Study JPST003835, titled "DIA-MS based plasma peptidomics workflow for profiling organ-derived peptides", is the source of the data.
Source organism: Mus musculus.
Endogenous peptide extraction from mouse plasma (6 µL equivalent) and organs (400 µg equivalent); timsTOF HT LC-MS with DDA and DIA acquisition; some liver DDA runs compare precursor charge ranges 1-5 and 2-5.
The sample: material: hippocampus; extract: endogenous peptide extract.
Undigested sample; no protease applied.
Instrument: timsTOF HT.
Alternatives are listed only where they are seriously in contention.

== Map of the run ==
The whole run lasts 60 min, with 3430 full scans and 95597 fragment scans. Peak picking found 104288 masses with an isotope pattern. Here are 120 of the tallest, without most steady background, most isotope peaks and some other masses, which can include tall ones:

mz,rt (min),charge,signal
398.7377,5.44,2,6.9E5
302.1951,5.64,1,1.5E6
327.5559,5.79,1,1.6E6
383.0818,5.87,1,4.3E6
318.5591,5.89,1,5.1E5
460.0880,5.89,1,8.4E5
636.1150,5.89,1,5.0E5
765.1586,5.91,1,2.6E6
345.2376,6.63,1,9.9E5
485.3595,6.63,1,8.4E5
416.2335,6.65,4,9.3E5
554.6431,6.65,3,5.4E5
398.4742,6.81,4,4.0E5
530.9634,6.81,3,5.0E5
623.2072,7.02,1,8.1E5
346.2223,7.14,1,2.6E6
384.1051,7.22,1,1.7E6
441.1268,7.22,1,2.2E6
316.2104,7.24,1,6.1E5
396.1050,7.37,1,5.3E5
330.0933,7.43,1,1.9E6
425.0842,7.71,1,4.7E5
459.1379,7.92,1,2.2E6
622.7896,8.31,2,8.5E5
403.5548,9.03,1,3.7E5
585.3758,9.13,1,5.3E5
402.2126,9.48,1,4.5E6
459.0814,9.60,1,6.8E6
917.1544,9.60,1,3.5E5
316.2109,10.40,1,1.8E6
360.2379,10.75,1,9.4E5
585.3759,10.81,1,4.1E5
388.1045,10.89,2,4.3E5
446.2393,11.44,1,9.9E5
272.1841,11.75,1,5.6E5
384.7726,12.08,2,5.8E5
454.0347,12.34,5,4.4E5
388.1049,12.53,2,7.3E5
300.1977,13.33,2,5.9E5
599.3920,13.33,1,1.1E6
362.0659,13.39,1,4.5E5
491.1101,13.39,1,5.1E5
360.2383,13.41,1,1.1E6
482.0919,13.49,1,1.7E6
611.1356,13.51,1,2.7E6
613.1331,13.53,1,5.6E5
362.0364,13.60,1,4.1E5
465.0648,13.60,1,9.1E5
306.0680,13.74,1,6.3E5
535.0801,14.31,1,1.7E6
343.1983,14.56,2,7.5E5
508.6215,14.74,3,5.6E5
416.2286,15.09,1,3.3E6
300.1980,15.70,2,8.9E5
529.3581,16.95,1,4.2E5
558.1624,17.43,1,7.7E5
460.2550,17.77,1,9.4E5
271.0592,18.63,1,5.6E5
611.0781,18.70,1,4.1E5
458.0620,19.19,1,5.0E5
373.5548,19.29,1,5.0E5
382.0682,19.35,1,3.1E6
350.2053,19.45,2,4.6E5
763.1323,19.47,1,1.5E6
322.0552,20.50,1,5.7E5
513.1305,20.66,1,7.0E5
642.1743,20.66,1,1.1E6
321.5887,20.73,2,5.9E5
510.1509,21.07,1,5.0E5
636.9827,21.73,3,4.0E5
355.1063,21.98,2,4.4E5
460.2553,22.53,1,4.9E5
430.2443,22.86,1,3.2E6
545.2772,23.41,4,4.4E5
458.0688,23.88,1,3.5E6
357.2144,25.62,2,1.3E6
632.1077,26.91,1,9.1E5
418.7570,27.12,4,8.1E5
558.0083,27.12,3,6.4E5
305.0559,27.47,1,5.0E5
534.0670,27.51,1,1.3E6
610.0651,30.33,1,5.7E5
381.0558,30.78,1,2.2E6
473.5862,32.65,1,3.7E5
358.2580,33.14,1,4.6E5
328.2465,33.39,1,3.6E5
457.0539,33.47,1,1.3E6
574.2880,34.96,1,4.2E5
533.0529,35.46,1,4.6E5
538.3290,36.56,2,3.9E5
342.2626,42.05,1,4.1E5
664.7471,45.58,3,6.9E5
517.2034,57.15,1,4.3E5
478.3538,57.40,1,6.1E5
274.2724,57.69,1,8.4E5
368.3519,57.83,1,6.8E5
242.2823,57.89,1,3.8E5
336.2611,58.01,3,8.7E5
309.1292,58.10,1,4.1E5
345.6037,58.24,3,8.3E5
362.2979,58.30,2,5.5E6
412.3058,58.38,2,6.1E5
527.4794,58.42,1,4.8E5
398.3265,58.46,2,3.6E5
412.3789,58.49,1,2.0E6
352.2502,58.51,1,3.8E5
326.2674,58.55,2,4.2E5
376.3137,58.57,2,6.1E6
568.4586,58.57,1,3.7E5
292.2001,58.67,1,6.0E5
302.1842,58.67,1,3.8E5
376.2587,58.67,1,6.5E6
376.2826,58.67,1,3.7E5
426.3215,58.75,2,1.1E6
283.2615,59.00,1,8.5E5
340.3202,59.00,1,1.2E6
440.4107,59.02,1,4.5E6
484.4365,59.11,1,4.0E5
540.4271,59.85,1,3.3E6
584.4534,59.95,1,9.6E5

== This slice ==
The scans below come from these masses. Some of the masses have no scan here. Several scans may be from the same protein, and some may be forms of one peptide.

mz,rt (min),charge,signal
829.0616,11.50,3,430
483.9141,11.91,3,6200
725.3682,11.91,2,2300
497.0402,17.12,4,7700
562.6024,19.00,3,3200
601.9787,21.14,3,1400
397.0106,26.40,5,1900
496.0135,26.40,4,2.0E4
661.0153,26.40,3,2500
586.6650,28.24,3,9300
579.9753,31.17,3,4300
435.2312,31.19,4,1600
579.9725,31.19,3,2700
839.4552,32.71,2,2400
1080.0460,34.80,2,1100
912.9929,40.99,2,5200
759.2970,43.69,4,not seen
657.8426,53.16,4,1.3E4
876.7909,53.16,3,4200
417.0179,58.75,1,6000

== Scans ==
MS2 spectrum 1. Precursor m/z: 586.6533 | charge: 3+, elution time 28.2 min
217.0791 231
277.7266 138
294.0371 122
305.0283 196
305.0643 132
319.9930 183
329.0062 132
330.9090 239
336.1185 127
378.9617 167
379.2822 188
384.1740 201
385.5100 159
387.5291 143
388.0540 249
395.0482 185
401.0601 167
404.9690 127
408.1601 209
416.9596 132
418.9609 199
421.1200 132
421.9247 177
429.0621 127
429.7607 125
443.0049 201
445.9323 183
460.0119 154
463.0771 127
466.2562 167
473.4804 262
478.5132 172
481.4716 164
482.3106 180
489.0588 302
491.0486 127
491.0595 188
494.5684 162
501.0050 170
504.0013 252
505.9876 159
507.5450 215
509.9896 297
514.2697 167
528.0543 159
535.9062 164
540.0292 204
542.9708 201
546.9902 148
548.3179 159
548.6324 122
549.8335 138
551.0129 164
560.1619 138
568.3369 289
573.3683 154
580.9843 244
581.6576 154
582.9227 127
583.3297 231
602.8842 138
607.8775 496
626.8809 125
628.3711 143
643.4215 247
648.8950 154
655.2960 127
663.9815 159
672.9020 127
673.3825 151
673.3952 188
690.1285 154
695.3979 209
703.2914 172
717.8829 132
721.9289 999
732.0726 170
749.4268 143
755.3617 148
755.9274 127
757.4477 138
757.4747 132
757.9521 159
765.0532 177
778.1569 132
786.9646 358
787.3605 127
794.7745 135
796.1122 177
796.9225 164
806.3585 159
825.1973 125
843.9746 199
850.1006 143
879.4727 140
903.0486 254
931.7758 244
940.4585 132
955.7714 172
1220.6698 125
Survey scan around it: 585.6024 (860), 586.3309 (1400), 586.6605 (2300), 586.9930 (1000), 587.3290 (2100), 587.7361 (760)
Peak labels: a2 = 217.0791, y7(2+) = 429.7607, y14(3+) = 548.3179, prec-NH3(3+) = 580.9843, y10(2+) = 607.8775, y5 = 643.4215, y12(2+) = 721.9289, y13(2+) = 757.4477, y13(2+) 13C = 757.9521, b7 = 787.3605
Assignment: DEAVERSLQSILRKN
ID confidence: 0.90
Other candidates: n/a

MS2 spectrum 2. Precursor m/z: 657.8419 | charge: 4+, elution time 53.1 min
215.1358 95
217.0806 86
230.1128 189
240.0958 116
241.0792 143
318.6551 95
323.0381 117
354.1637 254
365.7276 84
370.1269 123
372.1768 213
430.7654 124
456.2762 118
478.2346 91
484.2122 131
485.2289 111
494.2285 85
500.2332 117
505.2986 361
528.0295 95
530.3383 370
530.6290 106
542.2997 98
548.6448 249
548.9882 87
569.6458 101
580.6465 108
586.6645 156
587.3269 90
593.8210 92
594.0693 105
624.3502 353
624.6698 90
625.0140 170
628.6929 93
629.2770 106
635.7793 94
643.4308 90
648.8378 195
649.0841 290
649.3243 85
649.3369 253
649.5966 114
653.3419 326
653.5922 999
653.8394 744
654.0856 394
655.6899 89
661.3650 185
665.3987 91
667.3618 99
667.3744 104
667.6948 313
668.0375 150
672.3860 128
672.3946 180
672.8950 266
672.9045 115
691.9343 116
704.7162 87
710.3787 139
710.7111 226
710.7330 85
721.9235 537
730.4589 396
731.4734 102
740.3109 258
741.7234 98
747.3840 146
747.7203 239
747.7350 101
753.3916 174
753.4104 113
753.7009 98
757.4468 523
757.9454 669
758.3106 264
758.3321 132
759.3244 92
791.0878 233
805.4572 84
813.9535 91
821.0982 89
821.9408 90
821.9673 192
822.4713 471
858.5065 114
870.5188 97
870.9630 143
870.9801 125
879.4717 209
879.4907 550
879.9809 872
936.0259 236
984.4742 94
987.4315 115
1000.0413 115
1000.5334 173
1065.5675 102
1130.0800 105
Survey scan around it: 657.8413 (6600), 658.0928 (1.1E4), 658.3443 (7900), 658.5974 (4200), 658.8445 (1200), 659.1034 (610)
Against scan 1, the neutral mass is about 870.40 Da heavier. The peaks in common include scan 1's y5, y12(2+) and y13(2+).
Peak labels: a2 = 230.1128, b2-H2O = 240.0958, b2-NH3 = 241.0792, b3-NH3 = 354.1637, y6(2+) = 365.7276, int ELE = 372.1768, b4 = 500.2332, y13(3+) = 505.2986, y4 = 530.3383, y15(3+) = 586.6645, y16(3+) = 624.3502, b5 = 629.2770, y5 = 643.4308, prec-H2O(4+) = 653.3419, prec-NH3(4+) = 653.5922, prec-NH3(4+) 13C = 653.8394, prec-NH3(4+) 13C2 = 654.0856, y17(3+) = 667.3618, y11(2+) = 672.3946, y11(2+) 13C = 672.8950, y18(3+) = 710.3787, y18(3+) 13C = 710.7111, y12(2+) = 721.9235, y6 = 730.4589, b6-H2O = 740.3109, y19(3+) = 753.3916, y13(2+) = 757.4468, y13(2+) 13C = 757.9454, b6 = 758.3106, y20(3+) = 791.0878, y14(2+) = 821.9673, y7 = 858.5065, y15-NH3(2+) = 870.9630, y15(2+) = 879.4717, y16(2+) = 936.0259, b17-H2O(2+) = 984.4742, y17(2+) = 1000.5334
Assignment: QELEEELDEAVERSLQSILRKN
ID confidence: 0.99
Other candidates: n/a

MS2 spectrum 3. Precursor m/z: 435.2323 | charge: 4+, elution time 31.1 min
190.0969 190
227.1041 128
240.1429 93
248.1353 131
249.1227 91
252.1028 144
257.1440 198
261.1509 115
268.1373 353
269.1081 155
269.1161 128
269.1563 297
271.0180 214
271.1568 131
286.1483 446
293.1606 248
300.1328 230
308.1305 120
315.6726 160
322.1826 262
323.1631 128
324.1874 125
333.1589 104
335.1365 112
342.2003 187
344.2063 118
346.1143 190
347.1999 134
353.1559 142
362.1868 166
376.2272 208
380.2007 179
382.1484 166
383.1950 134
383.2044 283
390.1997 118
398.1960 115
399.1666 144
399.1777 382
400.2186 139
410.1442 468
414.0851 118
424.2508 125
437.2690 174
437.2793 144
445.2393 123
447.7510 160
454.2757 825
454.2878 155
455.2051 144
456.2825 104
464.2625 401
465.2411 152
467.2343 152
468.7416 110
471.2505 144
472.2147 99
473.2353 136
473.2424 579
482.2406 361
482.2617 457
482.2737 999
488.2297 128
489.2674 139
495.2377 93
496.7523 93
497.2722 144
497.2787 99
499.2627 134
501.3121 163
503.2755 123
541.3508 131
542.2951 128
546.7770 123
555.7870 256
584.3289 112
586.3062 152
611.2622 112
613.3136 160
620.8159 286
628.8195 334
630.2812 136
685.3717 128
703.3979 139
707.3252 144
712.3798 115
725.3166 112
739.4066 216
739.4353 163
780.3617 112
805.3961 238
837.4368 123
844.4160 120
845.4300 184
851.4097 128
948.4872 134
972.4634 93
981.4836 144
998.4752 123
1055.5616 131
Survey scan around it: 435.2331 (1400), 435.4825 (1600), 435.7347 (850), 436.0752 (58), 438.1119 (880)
Peak labels: b2-H2O = 268.1373, y2 = 269.1563, b2 = 286.1483, int LVE-H2O = 324.1874, int LVE = 342.2003, int TNH = 353.1559, b3 = 383.2044, y3 = 398.1960, int NHF = 399.1777, int PVFT = 445.2393, y7(2+) = 447.7510, a4 = 454.2757, b4-H2O = 464.2625, b4-NH3 = 465.2411, b8-H2O(2+) = 482.2406, b4 = 482.2737, int FLVE = 489.2674, y4 = 497.2722, y9-NH3(2+) = 546.7770, b9-H2O(2+) = 555.7870, y10(2+) = 628.8195, b6-H2O = 712.3798, y6-H2O = 739.4066, b7 = 844.4160, b8 = 981.4836
Assignment: ERPVFTNHFLVELH
ID confidence: 0.99
Other candidates: n/a

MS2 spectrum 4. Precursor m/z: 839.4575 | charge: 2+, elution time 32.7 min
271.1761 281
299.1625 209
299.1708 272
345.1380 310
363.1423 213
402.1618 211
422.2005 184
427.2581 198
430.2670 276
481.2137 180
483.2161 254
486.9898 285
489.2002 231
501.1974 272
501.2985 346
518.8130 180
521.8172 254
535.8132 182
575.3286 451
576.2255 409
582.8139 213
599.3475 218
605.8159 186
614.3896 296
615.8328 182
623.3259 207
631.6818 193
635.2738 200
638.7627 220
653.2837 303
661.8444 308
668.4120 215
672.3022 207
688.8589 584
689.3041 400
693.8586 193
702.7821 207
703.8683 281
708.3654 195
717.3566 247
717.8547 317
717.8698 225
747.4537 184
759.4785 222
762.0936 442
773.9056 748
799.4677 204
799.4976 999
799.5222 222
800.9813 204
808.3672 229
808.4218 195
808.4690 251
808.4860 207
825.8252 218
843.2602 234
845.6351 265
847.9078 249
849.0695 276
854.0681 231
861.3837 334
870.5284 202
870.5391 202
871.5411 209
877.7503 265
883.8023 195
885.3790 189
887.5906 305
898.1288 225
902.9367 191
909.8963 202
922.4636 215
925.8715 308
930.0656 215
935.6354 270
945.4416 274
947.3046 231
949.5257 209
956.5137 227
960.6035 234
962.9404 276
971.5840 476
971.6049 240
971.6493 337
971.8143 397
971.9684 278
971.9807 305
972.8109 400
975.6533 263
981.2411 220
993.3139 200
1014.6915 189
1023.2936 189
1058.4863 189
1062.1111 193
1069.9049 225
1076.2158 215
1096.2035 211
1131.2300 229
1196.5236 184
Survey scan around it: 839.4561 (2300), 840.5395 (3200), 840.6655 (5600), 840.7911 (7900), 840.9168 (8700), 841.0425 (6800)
Peak labels: int GAGL = 299.1708, b4-H2O = 345.1380, y10-NH3(2+) = 427.2581, y5 = 430.2670, y6 = 501.2985, b7-H2O = 576.2255, y7 = 614.3896, b16(2+) = 688.8589, b8-H2O = 689.3041, b17-H2O(2+) = 708.3654, b17(2+) = 717.3566, b17(2+) 13C = 717.8547, b18(2+) = 773.9056, y9 = 799.4976, b9 = 808.3672, b10-H2O = 861.3837, y10 = 870.5391, y10 13C = 871.5411, y11 = 971.5840
Assignment: STSSSSGLTAGKIAGAGLL
ID confidence: 0.99
Other candidates: n/a

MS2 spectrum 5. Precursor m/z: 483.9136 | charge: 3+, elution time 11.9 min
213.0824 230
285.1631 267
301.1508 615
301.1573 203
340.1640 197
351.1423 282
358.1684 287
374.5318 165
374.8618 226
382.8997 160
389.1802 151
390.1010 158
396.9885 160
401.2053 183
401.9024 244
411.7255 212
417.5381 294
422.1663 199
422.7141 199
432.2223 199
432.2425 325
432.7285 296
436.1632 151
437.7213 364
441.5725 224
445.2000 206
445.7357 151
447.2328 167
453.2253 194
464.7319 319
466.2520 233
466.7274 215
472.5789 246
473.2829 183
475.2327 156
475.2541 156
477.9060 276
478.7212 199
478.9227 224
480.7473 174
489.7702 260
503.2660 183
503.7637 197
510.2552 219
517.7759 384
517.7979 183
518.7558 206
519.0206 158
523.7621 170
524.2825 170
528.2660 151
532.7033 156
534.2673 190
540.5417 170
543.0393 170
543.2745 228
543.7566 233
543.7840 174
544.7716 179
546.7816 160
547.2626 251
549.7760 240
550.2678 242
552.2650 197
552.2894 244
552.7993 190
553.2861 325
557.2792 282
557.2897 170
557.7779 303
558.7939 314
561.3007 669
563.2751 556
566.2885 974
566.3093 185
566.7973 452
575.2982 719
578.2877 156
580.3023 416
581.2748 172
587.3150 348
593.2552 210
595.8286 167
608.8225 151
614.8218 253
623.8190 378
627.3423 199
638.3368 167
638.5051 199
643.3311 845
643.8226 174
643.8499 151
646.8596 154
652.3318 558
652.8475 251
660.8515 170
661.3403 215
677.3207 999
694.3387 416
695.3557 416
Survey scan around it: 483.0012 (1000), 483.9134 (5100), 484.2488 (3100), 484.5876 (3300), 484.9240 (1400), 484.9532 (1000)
Peak labels: b2 = 285.1631, y3 = 301.1508, y4 = 358.1684, b3 = 432.2425, b7-H2O(2+) = 437.7213, y5 = 445.2000, prec-H2O(3+) = 477.9060, b8(2+) = 503.2660, b8(2+) 13C = 503.7637, b9(2+) = 546.7816, b4 = 563.2751, b10-H2O(2+) = 566.2885, b10(2+) = 575.2982, b11-H2O(2+) = 614.8218, b11(2+) = 623.8190, b12-H2O(2+) = 643.3311, b12-NH3(2+) = 643.8226, b12(2+) = 652.3318, b5 = 677.3207
Assignment: RQFMNKSLSGPGQ
ID confidence: 0.99
Other candidates: n/a

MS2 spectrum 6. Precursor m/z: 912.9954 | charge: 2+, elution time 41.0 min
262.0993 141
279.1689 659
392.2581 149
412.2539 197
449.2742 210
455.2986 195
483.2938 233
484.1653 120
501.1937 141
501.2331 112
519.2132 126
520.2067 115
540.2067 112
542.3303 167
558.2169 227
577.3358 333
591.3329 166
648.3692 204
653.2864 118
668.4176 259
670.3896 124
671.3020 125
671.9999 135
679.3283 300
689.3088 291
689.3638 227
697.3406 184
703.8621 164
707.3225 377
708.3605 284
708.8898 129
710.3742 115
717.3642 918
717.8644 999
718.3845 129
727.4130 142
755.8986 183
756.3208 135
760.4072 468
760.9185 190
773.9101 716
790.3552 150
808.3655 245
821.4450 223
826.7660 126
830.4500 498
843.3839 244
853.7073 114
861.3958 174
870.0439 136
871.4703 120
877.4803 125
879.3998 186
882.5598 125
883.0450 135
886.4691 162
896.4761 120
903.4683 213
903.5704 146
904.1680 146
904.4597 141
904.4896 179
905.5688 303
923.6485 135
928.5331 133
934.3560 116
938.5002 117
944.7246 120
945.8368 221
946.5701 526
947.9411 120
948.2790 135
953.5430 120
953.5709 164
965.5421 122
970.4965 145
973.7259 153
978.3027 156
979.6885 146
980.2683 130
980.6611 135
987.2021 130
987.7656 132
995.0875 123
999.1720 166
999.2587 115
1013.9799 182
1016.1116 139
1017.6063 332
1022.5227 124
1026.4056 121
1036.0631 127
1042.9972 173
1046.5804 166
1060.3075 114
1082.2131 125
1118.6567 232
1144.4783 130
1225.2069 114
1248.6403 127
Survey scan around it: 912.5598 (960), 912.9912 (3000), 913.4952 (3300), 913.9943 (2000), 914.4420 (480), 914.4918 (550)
Compared with scan 4, the neutral mass is about 147.08 Da heavier. The peaks in common include scan 4's b9, b17(2+) and b18(2+). Shifted by that mass: scan 4's y5 to 577.3358 (y6 here), y6 to 648.3692 (y7 here), y9 to 946.5701 (y10 here), y10 to 1017.6063 (y11 here), y11 to 1118.6567 (y12 here).
Peak labels: y2 = 279.1689, y3 = 392.2581, y4 = 449.2742, y6 = 577.3358, y7 = 648.3692, a8 = 679.3283, b8-H2O = 689.3088, b8 = 707.3225, b17-H2O(2+) = 708.3605, b17(2+) = 717.3642, b17(2+) 13C = 717.8644, b18(2+) = 773.9101, b9-H2O = 790.3552, b9 = 808.3655, b19-H2O(2+) = 821.4450, b19(2+) = 830.4500, b10-H2O = 861.3958, b10 = 879.3998, y10 = 946.5701, y11 = 1017.6063, y12 = 1118.6567, b14 = 1248.6403
Assignment: STSSSSGLTAGKIAGAGLLF
ID confidence: 0.90
Other candidates: n/a

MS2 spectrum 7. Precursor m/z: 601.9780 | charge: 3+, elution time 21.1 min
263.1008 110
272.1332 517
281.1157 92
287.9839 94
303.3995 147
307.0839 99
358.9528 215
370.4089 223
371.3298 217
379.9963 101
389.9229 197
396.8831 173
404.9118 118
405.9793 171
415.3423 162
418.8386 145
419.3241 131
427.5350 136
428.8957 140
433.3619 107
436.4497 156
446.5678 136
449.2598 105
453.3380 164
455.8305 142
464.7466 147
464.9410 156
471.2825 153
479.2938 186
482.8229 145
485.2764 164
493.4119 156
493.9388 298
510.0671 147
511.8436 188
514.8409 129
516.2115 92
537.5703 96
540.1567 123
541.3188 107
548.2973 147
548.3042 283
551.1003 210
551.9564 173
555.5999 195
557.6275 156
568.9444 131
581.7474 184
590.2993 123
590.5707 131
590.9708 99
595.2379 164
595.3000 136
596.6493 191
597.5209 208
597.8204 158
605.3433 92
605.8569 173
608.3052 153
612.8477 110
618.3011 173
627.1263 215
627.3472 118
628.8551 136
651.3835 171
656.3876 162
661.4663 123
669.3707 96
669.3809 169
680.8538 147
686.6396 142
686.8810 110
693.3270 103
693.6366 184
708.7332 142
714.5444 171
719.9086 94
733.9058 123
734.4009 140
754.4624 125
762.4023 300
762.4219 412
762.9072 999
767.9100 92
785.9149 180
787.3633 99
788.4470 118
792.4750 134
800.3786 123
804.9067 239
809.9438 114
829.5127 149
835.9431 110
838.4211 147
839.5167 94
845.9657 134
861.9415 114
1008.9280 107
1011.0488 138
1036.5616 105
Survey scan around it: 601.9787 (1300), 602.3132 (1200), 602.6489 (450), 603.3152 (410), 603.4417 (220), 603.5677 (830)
Peak labels: y2-H2O = 263.1008, b2 = 272.1332, y2 = 281.1157, b7(2+) = 449.2598, b9(2+) = 541.3188, y5 = 595.2379, b10(2+) = 605.3433, b11(2+) = 669.3809, b12(2+) = 733.9058, b12(2+) 13C = 734.4009, b13(2+) = 762.4023, b14(2+) = 835.9431
Assignment: RDPRIKMALQQEGFD
ID confidence: 0.90
Other candidates: n/a

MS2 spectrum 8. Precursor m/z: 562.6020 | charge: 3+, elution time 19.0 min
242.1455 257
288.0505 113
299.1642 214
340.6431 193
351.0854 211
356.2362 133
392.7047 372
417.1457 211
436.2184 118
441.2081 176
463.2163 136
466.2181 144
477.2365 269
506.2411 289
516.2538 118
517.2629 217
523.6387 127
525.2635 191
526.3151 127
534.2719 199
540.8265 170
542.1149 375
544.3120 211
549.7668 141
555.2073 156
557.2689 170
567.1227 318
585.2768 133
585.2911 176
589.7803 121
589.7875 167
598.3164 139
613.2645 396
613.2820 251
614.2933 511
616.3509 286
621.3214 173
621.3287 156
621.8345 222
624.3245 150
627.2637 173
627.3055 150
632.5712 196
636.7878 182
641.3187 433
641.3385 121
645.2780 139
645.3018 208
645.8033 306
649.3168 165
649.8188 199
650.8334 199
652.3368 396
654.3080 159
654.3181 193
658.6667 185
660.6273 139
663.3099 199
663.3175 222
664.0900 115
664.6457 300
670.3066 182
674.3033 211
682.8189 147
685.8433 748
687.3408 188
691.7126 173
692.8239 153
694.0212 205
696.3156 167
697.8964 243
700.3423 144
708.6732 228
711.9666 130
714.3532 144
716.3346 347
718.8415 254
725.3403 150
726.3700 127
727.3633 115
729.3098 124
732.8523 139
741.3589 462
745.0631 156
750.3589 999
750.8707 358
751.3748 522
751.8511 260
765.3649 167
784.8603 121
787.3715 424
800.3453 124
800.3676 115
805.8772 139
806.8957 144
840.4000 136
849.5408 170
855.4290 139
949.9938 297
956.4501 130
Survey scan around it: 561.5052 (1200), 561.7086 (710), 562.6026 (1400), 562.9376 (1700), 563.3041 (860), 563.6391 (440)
Peak labels: b8-H2O(2+) = 441.2081, y5 = 516.2538, y12(2+) = 621.3214, y6 = 645.3018, b12(2+) = 654.3080, b13-NH3(2+) = 674.3033, b13(2+) = 682.8189, y13(2+) = 685.8433, y7 = 716.3346, y14-H2O(2+) = 741.3589, y14(2+) = 750.3589, b15(2+) = 784.8603, y8 = 787.3715, b7 = 800.3453, y15-H2O(2+) = 805.8772
Assignment: GEEEARQVAAEHGFGV
ID confidence: 0.99
Other candidates: n/a

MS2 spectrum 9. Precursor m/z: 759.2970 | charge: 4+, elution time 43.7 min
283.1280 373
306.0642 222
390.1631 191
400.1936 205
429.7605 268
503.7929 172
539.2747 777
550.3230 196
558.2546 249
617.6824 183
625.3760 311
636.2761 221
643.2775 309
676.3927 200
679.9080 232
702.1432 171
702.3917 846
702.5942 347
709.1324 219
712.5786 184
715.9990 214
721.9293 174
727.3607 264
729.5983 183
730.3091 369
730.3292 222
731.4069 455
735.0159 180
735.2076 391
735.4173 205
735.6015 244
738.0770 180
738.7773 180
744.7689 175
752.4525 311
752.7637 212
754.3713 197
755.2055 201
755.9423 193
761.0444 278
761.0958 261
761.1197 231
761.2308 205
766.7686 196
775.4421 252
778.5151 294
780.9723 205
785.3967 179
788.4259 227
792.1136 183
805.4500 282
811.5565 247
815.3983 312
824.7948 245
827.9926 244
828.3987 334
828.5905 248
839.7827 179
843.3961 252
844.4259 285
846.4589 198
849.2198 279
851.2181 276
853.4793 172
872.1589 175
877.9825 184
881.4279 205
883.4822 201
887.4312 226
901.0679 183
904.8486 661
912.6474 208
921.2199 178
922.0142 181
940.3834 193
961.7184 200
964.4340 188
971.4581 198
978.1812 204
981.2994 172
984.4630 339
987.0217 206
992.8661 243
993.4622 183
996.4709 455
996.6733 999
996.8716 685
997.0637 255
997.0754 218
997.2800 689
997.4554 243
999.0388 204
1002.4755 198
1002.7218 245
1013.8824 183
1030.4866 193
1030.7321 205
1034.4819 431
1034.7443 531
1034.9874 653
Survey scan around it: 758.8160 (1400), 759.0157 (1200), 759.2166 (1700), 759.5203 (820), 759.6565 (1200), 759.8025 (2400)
Peak labels: nothing assigned
Assignment: unassigned

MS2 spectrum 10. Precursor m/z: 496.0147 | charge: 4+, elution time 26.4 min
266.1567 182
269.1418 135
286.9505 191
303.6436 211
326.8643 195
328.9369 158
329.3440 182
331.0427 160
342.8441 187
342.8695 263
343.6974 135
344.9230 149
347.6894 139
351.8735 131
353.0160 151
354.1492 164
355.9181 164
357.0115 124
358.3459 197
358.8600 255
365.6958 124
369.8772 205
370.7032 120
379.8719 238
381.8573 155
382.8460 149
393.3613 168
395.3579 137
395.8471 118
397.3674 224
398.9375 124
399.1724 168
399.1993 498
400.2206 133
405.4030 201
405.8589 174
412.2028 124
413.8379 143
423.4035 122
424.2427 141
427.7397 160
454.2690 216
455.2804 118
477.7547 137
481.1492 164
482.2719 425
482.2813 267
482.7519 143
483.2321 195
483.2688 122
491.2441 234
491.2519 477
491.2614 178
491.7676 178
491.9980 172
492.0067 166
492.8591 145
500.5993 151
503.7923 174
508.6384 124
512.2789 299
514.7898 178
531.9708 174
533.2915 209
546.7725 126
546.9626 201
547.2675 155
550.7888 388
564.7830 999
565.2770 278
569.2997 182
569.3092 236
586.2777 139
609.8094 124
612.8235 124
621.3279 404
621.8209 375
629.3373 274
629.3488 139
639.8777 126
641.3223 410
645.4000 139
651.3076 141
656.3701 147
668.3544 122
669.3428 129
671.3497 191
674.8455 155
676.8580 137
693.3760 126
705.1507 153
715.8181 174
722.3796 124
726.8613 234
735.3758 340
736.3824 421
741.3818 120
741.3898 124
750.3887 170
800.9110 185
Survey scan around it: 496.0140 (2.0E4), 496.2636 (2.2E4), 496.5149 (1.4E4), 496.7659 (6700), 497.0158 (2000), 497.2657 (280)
Relative to scan 3, the neutral mass is about 243.13 Da heavier. The peaks in common include scan 3's b4. Shifted by that mass, divided by the ion's charge: scan 3's y2 to 512.2789 (y4 here), y3 to 641.3223 (y5 here), y7(2+) to 569.3092 (y9(2+) here), y10(2+) to 750.3887 (y12(2+) here).
Peak labels: b6(2+) = 365.6958, y6(2+) = 370.7032, y9(3+) = 379.8719, y3 = 399.1993, b4 = 482.2719, b8(2+) = 491.2519, y8-H2O(2+) = 491.7676, y12(3+) = 500.5993, y4 = 512.2789, b9(2+) = 564.7830, y9(2+) = 569.3092, b10-NH3(2+) = 612.8235, b10(2+) = 621.3279, b5 = 629.3373, y5 = 641.3223, y11(2+) = 676.8580, y6-H2O = 722.3796, b12-NH3(2+) = 726.8613, b12(2+) = 735.3758, y12-H2O(2+) = 741.3818, y12(2+) = 750.3887
Assignment: ERPVFTNHFLVELHKD
ID confidence: 0.99
Other candidates: n/a

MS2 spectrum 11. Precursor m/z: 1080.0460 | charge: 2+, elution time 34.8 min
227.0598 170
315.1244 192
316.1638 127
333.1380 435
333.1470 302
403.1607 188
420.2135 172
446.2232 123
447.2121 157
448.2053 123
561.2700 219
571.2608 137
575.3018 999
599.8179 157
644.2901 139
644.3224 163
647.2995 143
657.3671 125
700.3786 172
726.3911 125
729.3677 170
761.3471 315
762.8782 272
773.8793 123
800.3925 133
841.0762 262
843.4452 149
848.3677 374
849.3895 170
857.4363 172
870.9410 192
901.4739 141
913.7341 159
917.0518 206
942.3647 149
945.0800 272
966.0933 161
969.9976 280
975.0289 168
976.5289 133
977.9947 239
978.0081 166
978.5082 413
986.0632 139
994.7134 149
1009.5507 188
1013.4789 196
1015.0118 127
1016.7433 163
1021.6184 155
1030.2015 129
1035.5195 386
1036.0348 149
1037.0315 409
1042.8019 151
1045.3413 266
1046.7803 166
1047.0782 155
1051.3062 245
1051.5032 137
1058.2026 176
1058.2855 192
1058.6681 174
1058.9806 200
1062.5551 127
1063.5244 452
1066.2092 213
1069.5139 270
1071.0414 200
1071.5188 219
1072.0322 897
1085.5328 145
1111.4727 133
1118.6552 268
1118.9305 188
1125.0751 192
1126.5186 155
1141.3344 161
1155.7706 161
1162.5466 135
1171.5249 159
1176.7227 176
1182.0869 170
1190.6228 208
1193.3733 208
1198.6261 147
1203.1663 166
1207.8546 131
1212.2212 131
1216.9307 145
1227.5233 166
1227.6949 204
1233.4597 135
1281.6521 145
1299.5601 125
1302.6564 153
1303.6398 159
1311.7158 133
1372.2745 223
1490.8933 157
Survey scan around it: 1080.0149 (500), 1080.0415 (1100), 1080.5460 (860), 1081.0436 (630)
Peak labels: y3-H2O = 315.1244, int PAF = 316.1638, y3 = 333.1380, y4 = 446.2232, b4 = 447.2121, b5 = 575.3018, b11(2+) = 599.8179, y6 = 647.2995, b7 = 729.3677, y7 = 761.3471, y8 = 848.3677, b16(2+) = 857.4363, b18(2+) = 978.0081, b19(2+) = 1035.5195, prec-H2O(2+) = 1071.0414, prec-NH3(2+) = 1071.5188, b10 = 1085.5328, b11 = 1198.6261, b12 = 1311.7158
Assignment: MPAFKPGEQVLLSNSNLQDA
ID confidence: 0.99
Other candidates: n/a

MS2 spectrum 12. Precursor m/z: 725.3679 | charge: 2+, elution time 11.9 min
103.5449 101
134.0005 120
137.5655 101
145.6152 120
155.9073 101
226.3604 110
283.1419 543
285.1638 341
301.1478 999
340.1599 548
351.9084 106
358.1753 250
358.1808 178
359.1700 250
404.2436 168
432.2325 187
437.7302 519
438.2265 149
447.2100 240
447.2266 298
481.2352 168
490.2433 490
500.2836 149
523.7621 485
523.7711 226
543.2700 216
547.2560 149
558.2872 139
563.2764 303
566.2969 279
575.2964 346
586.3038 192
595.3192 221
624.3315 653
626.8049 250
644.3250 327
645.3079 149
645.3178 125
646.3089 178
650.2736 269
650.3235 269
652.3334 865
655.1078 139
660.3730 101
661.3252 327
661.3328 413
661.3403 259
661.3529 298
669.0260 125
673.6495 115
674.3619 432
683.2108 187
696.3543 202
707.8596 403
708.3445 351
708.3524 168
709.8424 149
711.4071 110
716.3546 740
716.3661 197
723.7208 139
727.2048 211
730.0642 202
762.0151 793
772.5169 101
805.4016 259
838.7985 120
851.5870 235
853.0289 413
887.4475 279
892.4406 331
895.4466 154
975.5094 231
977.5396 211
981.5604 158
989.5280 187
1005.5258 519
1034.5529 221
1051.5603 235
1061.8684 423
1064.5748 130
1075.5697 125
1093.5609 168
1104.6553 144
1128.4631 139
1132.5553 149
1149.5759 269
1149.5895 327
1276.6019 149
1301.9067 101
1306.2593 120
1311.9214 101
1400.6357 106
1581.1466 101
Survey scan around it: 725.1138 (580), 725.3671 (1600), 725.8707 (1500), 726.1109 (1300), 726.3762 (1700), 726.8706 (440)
The same neutral mass as scan 5, in a different charge state and at about the same time. Shared peaks include that scan's b2, b3, b4, b10(2+), b12(2+), y3 and y4.
Peak labels: b2 = 285.1638, y3 = 301.1478, y4-H2O = 340.1599, y4 = 358.1753, a3 = 404.2436, b3 = 432.2325, y6 = 558.2872, b4 = 563.2764, b10-H2O(2+) = 566.2969, b10(2+) = 575.2964, y7 = 645.3178, b12(2+) = 652.3334, prec-H2O(2+) = 716.3661, b6 = 805.4016, y9 = 887.4475, b7 = 892.4406, b8 = 1005.5258, b10-NH3 = 1132.5553, b10 = 1149.5895, y12-NH3 = 1276.6019
Assignment: RQFMNKSLSGPGQ
ID confidence: 0.99
Other candidates: n/a

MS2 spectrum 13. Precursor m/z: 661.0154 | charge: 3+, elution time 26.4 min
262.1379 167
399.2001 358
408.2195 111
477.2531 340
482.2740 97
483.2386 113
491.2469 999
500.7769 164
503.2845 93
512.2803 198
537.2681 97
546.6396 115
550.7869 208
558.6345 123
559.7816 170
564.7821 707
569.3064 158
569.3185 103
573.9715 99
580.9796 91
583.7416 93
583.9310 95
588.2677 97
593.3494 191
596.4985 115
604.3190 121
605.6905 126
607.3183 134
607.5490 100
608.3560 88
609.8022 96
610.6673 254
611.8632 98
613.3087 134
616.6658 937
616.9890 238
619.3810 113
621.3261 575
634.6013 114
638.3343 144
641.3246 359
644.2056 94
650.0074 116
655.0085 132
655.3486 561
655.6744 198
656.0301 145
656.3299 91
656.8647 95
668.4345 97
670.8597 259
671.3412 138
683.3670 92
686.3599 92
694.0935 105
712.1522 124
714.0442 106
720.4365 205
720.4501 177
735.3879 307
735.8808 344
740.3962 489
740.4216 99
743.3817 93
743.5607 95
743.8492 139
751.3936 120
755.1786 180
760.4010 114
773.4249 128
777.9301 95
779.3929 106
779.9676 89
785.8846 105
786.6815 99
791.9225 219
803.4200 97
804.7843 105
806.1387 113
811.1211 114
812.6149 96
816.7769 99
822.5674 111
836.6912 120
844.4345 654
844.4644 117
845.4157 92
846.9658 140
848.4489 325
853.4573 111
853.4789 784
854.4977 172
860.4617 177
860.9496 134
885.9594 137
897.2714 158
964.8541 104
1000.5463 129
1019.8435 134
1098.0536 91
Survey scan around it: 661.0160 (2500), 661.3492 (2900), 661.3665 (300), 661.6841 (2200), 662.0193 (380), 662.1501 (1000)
Same neutral mass as scan 10, at another charge and at about the same time. The peaks in common include scan 10's b8(2+), b9(2+), b10(2+), b12(2+), y3, y4, y5 and y9(2+).
Peak labels: y2 = 262.1379, y3 = 399.2001, b4 = 482.2740, b8(2+) = 491.2469, y8(2+) = 500.7769, y4 = 512.2803, b9(2+) = 564.7821, y9(2+) = 569.3064, b10(2+) = 621.3261, y5 = 641.3246, prec-H2O(3+) = 655.0085, prec-NH3(3+) = 655.3486, b11(2+) = 670.8597, b12(2+) = 735.3879, y6 = 740.3962, b13(2+) = 791.9225, b7 = 844.4345, y14(2+) = 848.4489, y7 = 853.4789, b14(2+) = 860.4617, y8 = 1000.5463
Assignment: ERPVFTNHFLVELHKD
ID confidence: 0.99
Other candidates: n/a

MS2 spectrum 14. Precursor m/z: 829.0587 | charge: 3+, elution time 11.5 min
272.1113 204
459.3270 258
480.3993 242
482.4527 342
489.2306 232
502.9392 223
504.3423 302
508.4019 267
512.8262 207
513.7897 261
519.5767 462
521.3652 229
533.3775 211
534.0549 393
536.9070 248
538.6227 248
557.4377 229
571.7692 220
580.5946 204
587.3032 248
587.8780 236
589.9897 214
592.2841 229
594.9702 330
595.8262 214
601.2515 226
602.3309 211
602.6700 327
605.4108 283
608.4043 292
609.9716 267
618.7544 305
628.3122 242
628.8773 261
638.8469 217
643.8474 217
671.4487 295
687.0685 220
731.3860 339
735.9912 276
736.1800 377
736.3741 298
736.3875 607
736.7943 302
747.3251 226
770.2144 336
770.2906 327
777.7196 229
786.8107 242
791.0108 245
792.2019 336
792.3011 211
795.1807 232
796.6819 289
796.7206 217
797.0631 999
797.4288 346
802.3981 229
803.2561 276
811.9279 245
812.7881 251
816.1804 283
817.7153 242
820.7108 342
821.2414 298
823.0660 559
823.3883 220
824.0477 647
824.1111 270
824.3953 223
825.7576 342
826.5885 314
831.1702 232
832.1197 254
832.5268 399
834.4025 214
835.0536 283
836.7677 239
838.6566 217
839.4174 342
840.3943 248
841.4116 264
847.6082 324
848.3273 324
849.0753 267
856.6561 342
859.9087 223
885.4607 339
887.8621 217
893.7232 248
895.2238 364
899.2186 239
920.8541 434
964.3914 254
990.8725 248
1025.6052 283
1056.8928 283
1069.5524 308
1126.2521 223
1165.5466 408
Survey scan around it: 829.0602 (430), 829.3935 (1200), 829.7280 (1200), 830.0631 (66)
Peak labels: nothing assigned
Assignment: none found

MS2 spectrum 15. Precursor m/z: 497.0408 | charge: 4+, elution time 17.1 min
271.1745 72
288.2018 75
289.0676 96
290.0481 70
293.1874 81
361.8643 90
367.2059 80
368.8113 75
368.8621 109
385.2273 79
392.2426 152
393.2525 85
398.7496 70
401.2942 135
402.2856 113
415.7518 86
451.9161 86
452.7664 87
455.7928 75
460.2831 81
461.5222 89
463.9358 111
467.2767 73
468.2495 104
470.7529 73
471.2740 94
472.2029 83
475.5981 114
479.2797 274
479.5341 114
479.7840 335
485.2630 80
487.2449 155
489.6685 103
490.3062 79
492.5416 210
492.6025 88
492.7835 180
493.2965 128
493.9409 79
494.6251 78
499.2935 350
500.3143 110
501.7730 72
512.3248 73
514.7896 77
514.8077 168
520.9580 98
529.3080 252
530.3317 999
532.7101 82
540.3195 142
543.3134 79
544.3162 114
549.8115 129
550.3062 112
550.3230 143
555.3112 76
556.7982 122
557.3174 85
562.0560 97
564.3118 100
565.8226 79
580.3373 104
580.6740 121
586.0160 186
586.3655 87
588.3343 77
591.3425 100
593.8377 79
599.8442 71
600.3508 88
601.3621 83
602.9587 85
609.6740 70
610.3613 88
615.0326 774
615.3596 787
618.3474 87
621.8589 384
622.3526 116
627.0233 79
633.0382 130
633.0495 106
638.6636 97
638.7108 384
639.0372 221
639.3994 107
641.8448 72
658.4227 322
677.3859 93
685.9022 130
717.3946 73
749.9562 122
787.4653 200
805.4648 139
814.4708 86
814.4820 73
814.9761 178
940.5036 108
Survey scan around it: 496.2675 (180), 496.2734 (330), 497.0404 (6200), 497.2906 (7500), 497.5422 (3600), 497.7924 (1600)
Peak labels: y2-NH3 = 271.1745, y2 = 288.2018, b10(3+) = 367.2059, y6-H2O(2+) = 385.2273, y3 = 401.2942, y15(4+) = 461.5222, int DQVE = 472.2029, y16(4+) = 479.2797, y16(4+) 13C = 479.5341, b5 = 487.2449, prec-H2O(4+) = 492.5416, prec-NH3(4+) = 492.7835, y8-NH3(2+) = 499.2935, y4-H2O = 512.3248, y4 = 530.3317, y13(3+) = 543.3134, b10(2+) = 550.3062, y9-NH3(2+) = 556.7982, y14(3+) = 586.0160, b11(2+) = 599.8442, b11(2+) 13C = 600.3508, y15(3+) = 615.0326, y10(2+) = 621.8589, y16(3+) = 638.7108, y5 = 658.4227, y11-NH3(2+) = 677.3859, y11(2+) = 685.9022, y12(2+) = 749.9562, y6 = 787.4653, y13-H2O(2+) = 805.4648, y13(2+) = 814.4708
Assignment: AASKEKKLDQVEKELLR
ID confidence: 0.99
Other candidates: n/a

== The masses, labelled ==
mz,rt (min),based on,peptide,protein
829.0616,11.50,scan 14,no label,-
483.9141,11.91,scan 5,RQFMNKSLSGPGQ,Arpc3
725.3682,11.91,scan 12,RQFMNKSLSGPGQ,Arpc3
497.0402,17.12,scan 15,AASKEKKLDQVEKELLR,Atp5po
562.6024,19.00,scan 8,GEEEARQVAAEHGFGV,Pcsk2
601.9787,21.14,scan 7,RDPRIKMALQQEGFD,Pcsk2
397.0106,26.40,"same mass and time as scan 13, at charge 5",ERPVFTNHFLVELHKD,Pcsk2
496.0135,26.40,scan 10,ERPVFTNHFLVELHKD,Pcsk2
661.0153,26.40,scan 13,ERPVFTNHFLVELHKD,Pcsk2
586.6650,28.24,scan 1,DEAVERSLQSILRKN,Pcsk2
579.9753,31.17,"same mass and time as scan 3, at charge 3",ERPVFTNHFLVELH,Pcsk2
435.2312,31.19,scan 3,ERPVFTNHFLVELH,Pcsk2
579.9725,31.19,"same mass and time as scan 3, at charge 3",ERPVFTNHFLVELH,Pcsk2
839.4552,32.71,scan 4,STSSSSGLTAGKIAGAGLL,Immt
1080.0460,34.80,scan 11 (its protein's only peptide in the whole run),MPAFKPGEQVLLSNSNLQDA,Ciapin1 (rests on one peptide)
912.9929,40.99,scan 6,STSSSSGLTAGKIAGAGLLF,Immt
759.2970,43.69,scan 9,no label,-
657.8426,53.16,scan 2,QELEEELDEAVERSLQSILRKN,Pcsk2
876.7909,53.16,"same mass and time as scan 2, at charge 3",QELEEELDEAVERSLQSILRKN,Pcsk2
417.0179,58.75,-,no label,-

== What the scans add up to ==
- Scans 1, 2, 3, 7, 8, 10 and 13: 6 peptides of Neuroendocrine convertase 2 (Pcsk2, P21661). These scans cover residues 25-56, 90-104 and 616-637 of its 637 residues.
- Scans 4 and 6: 2 peptides of MICOS complex subunit Mic60 (Immt, Q8CAQ8). These scans cover residues 34-53 of its 757 residues.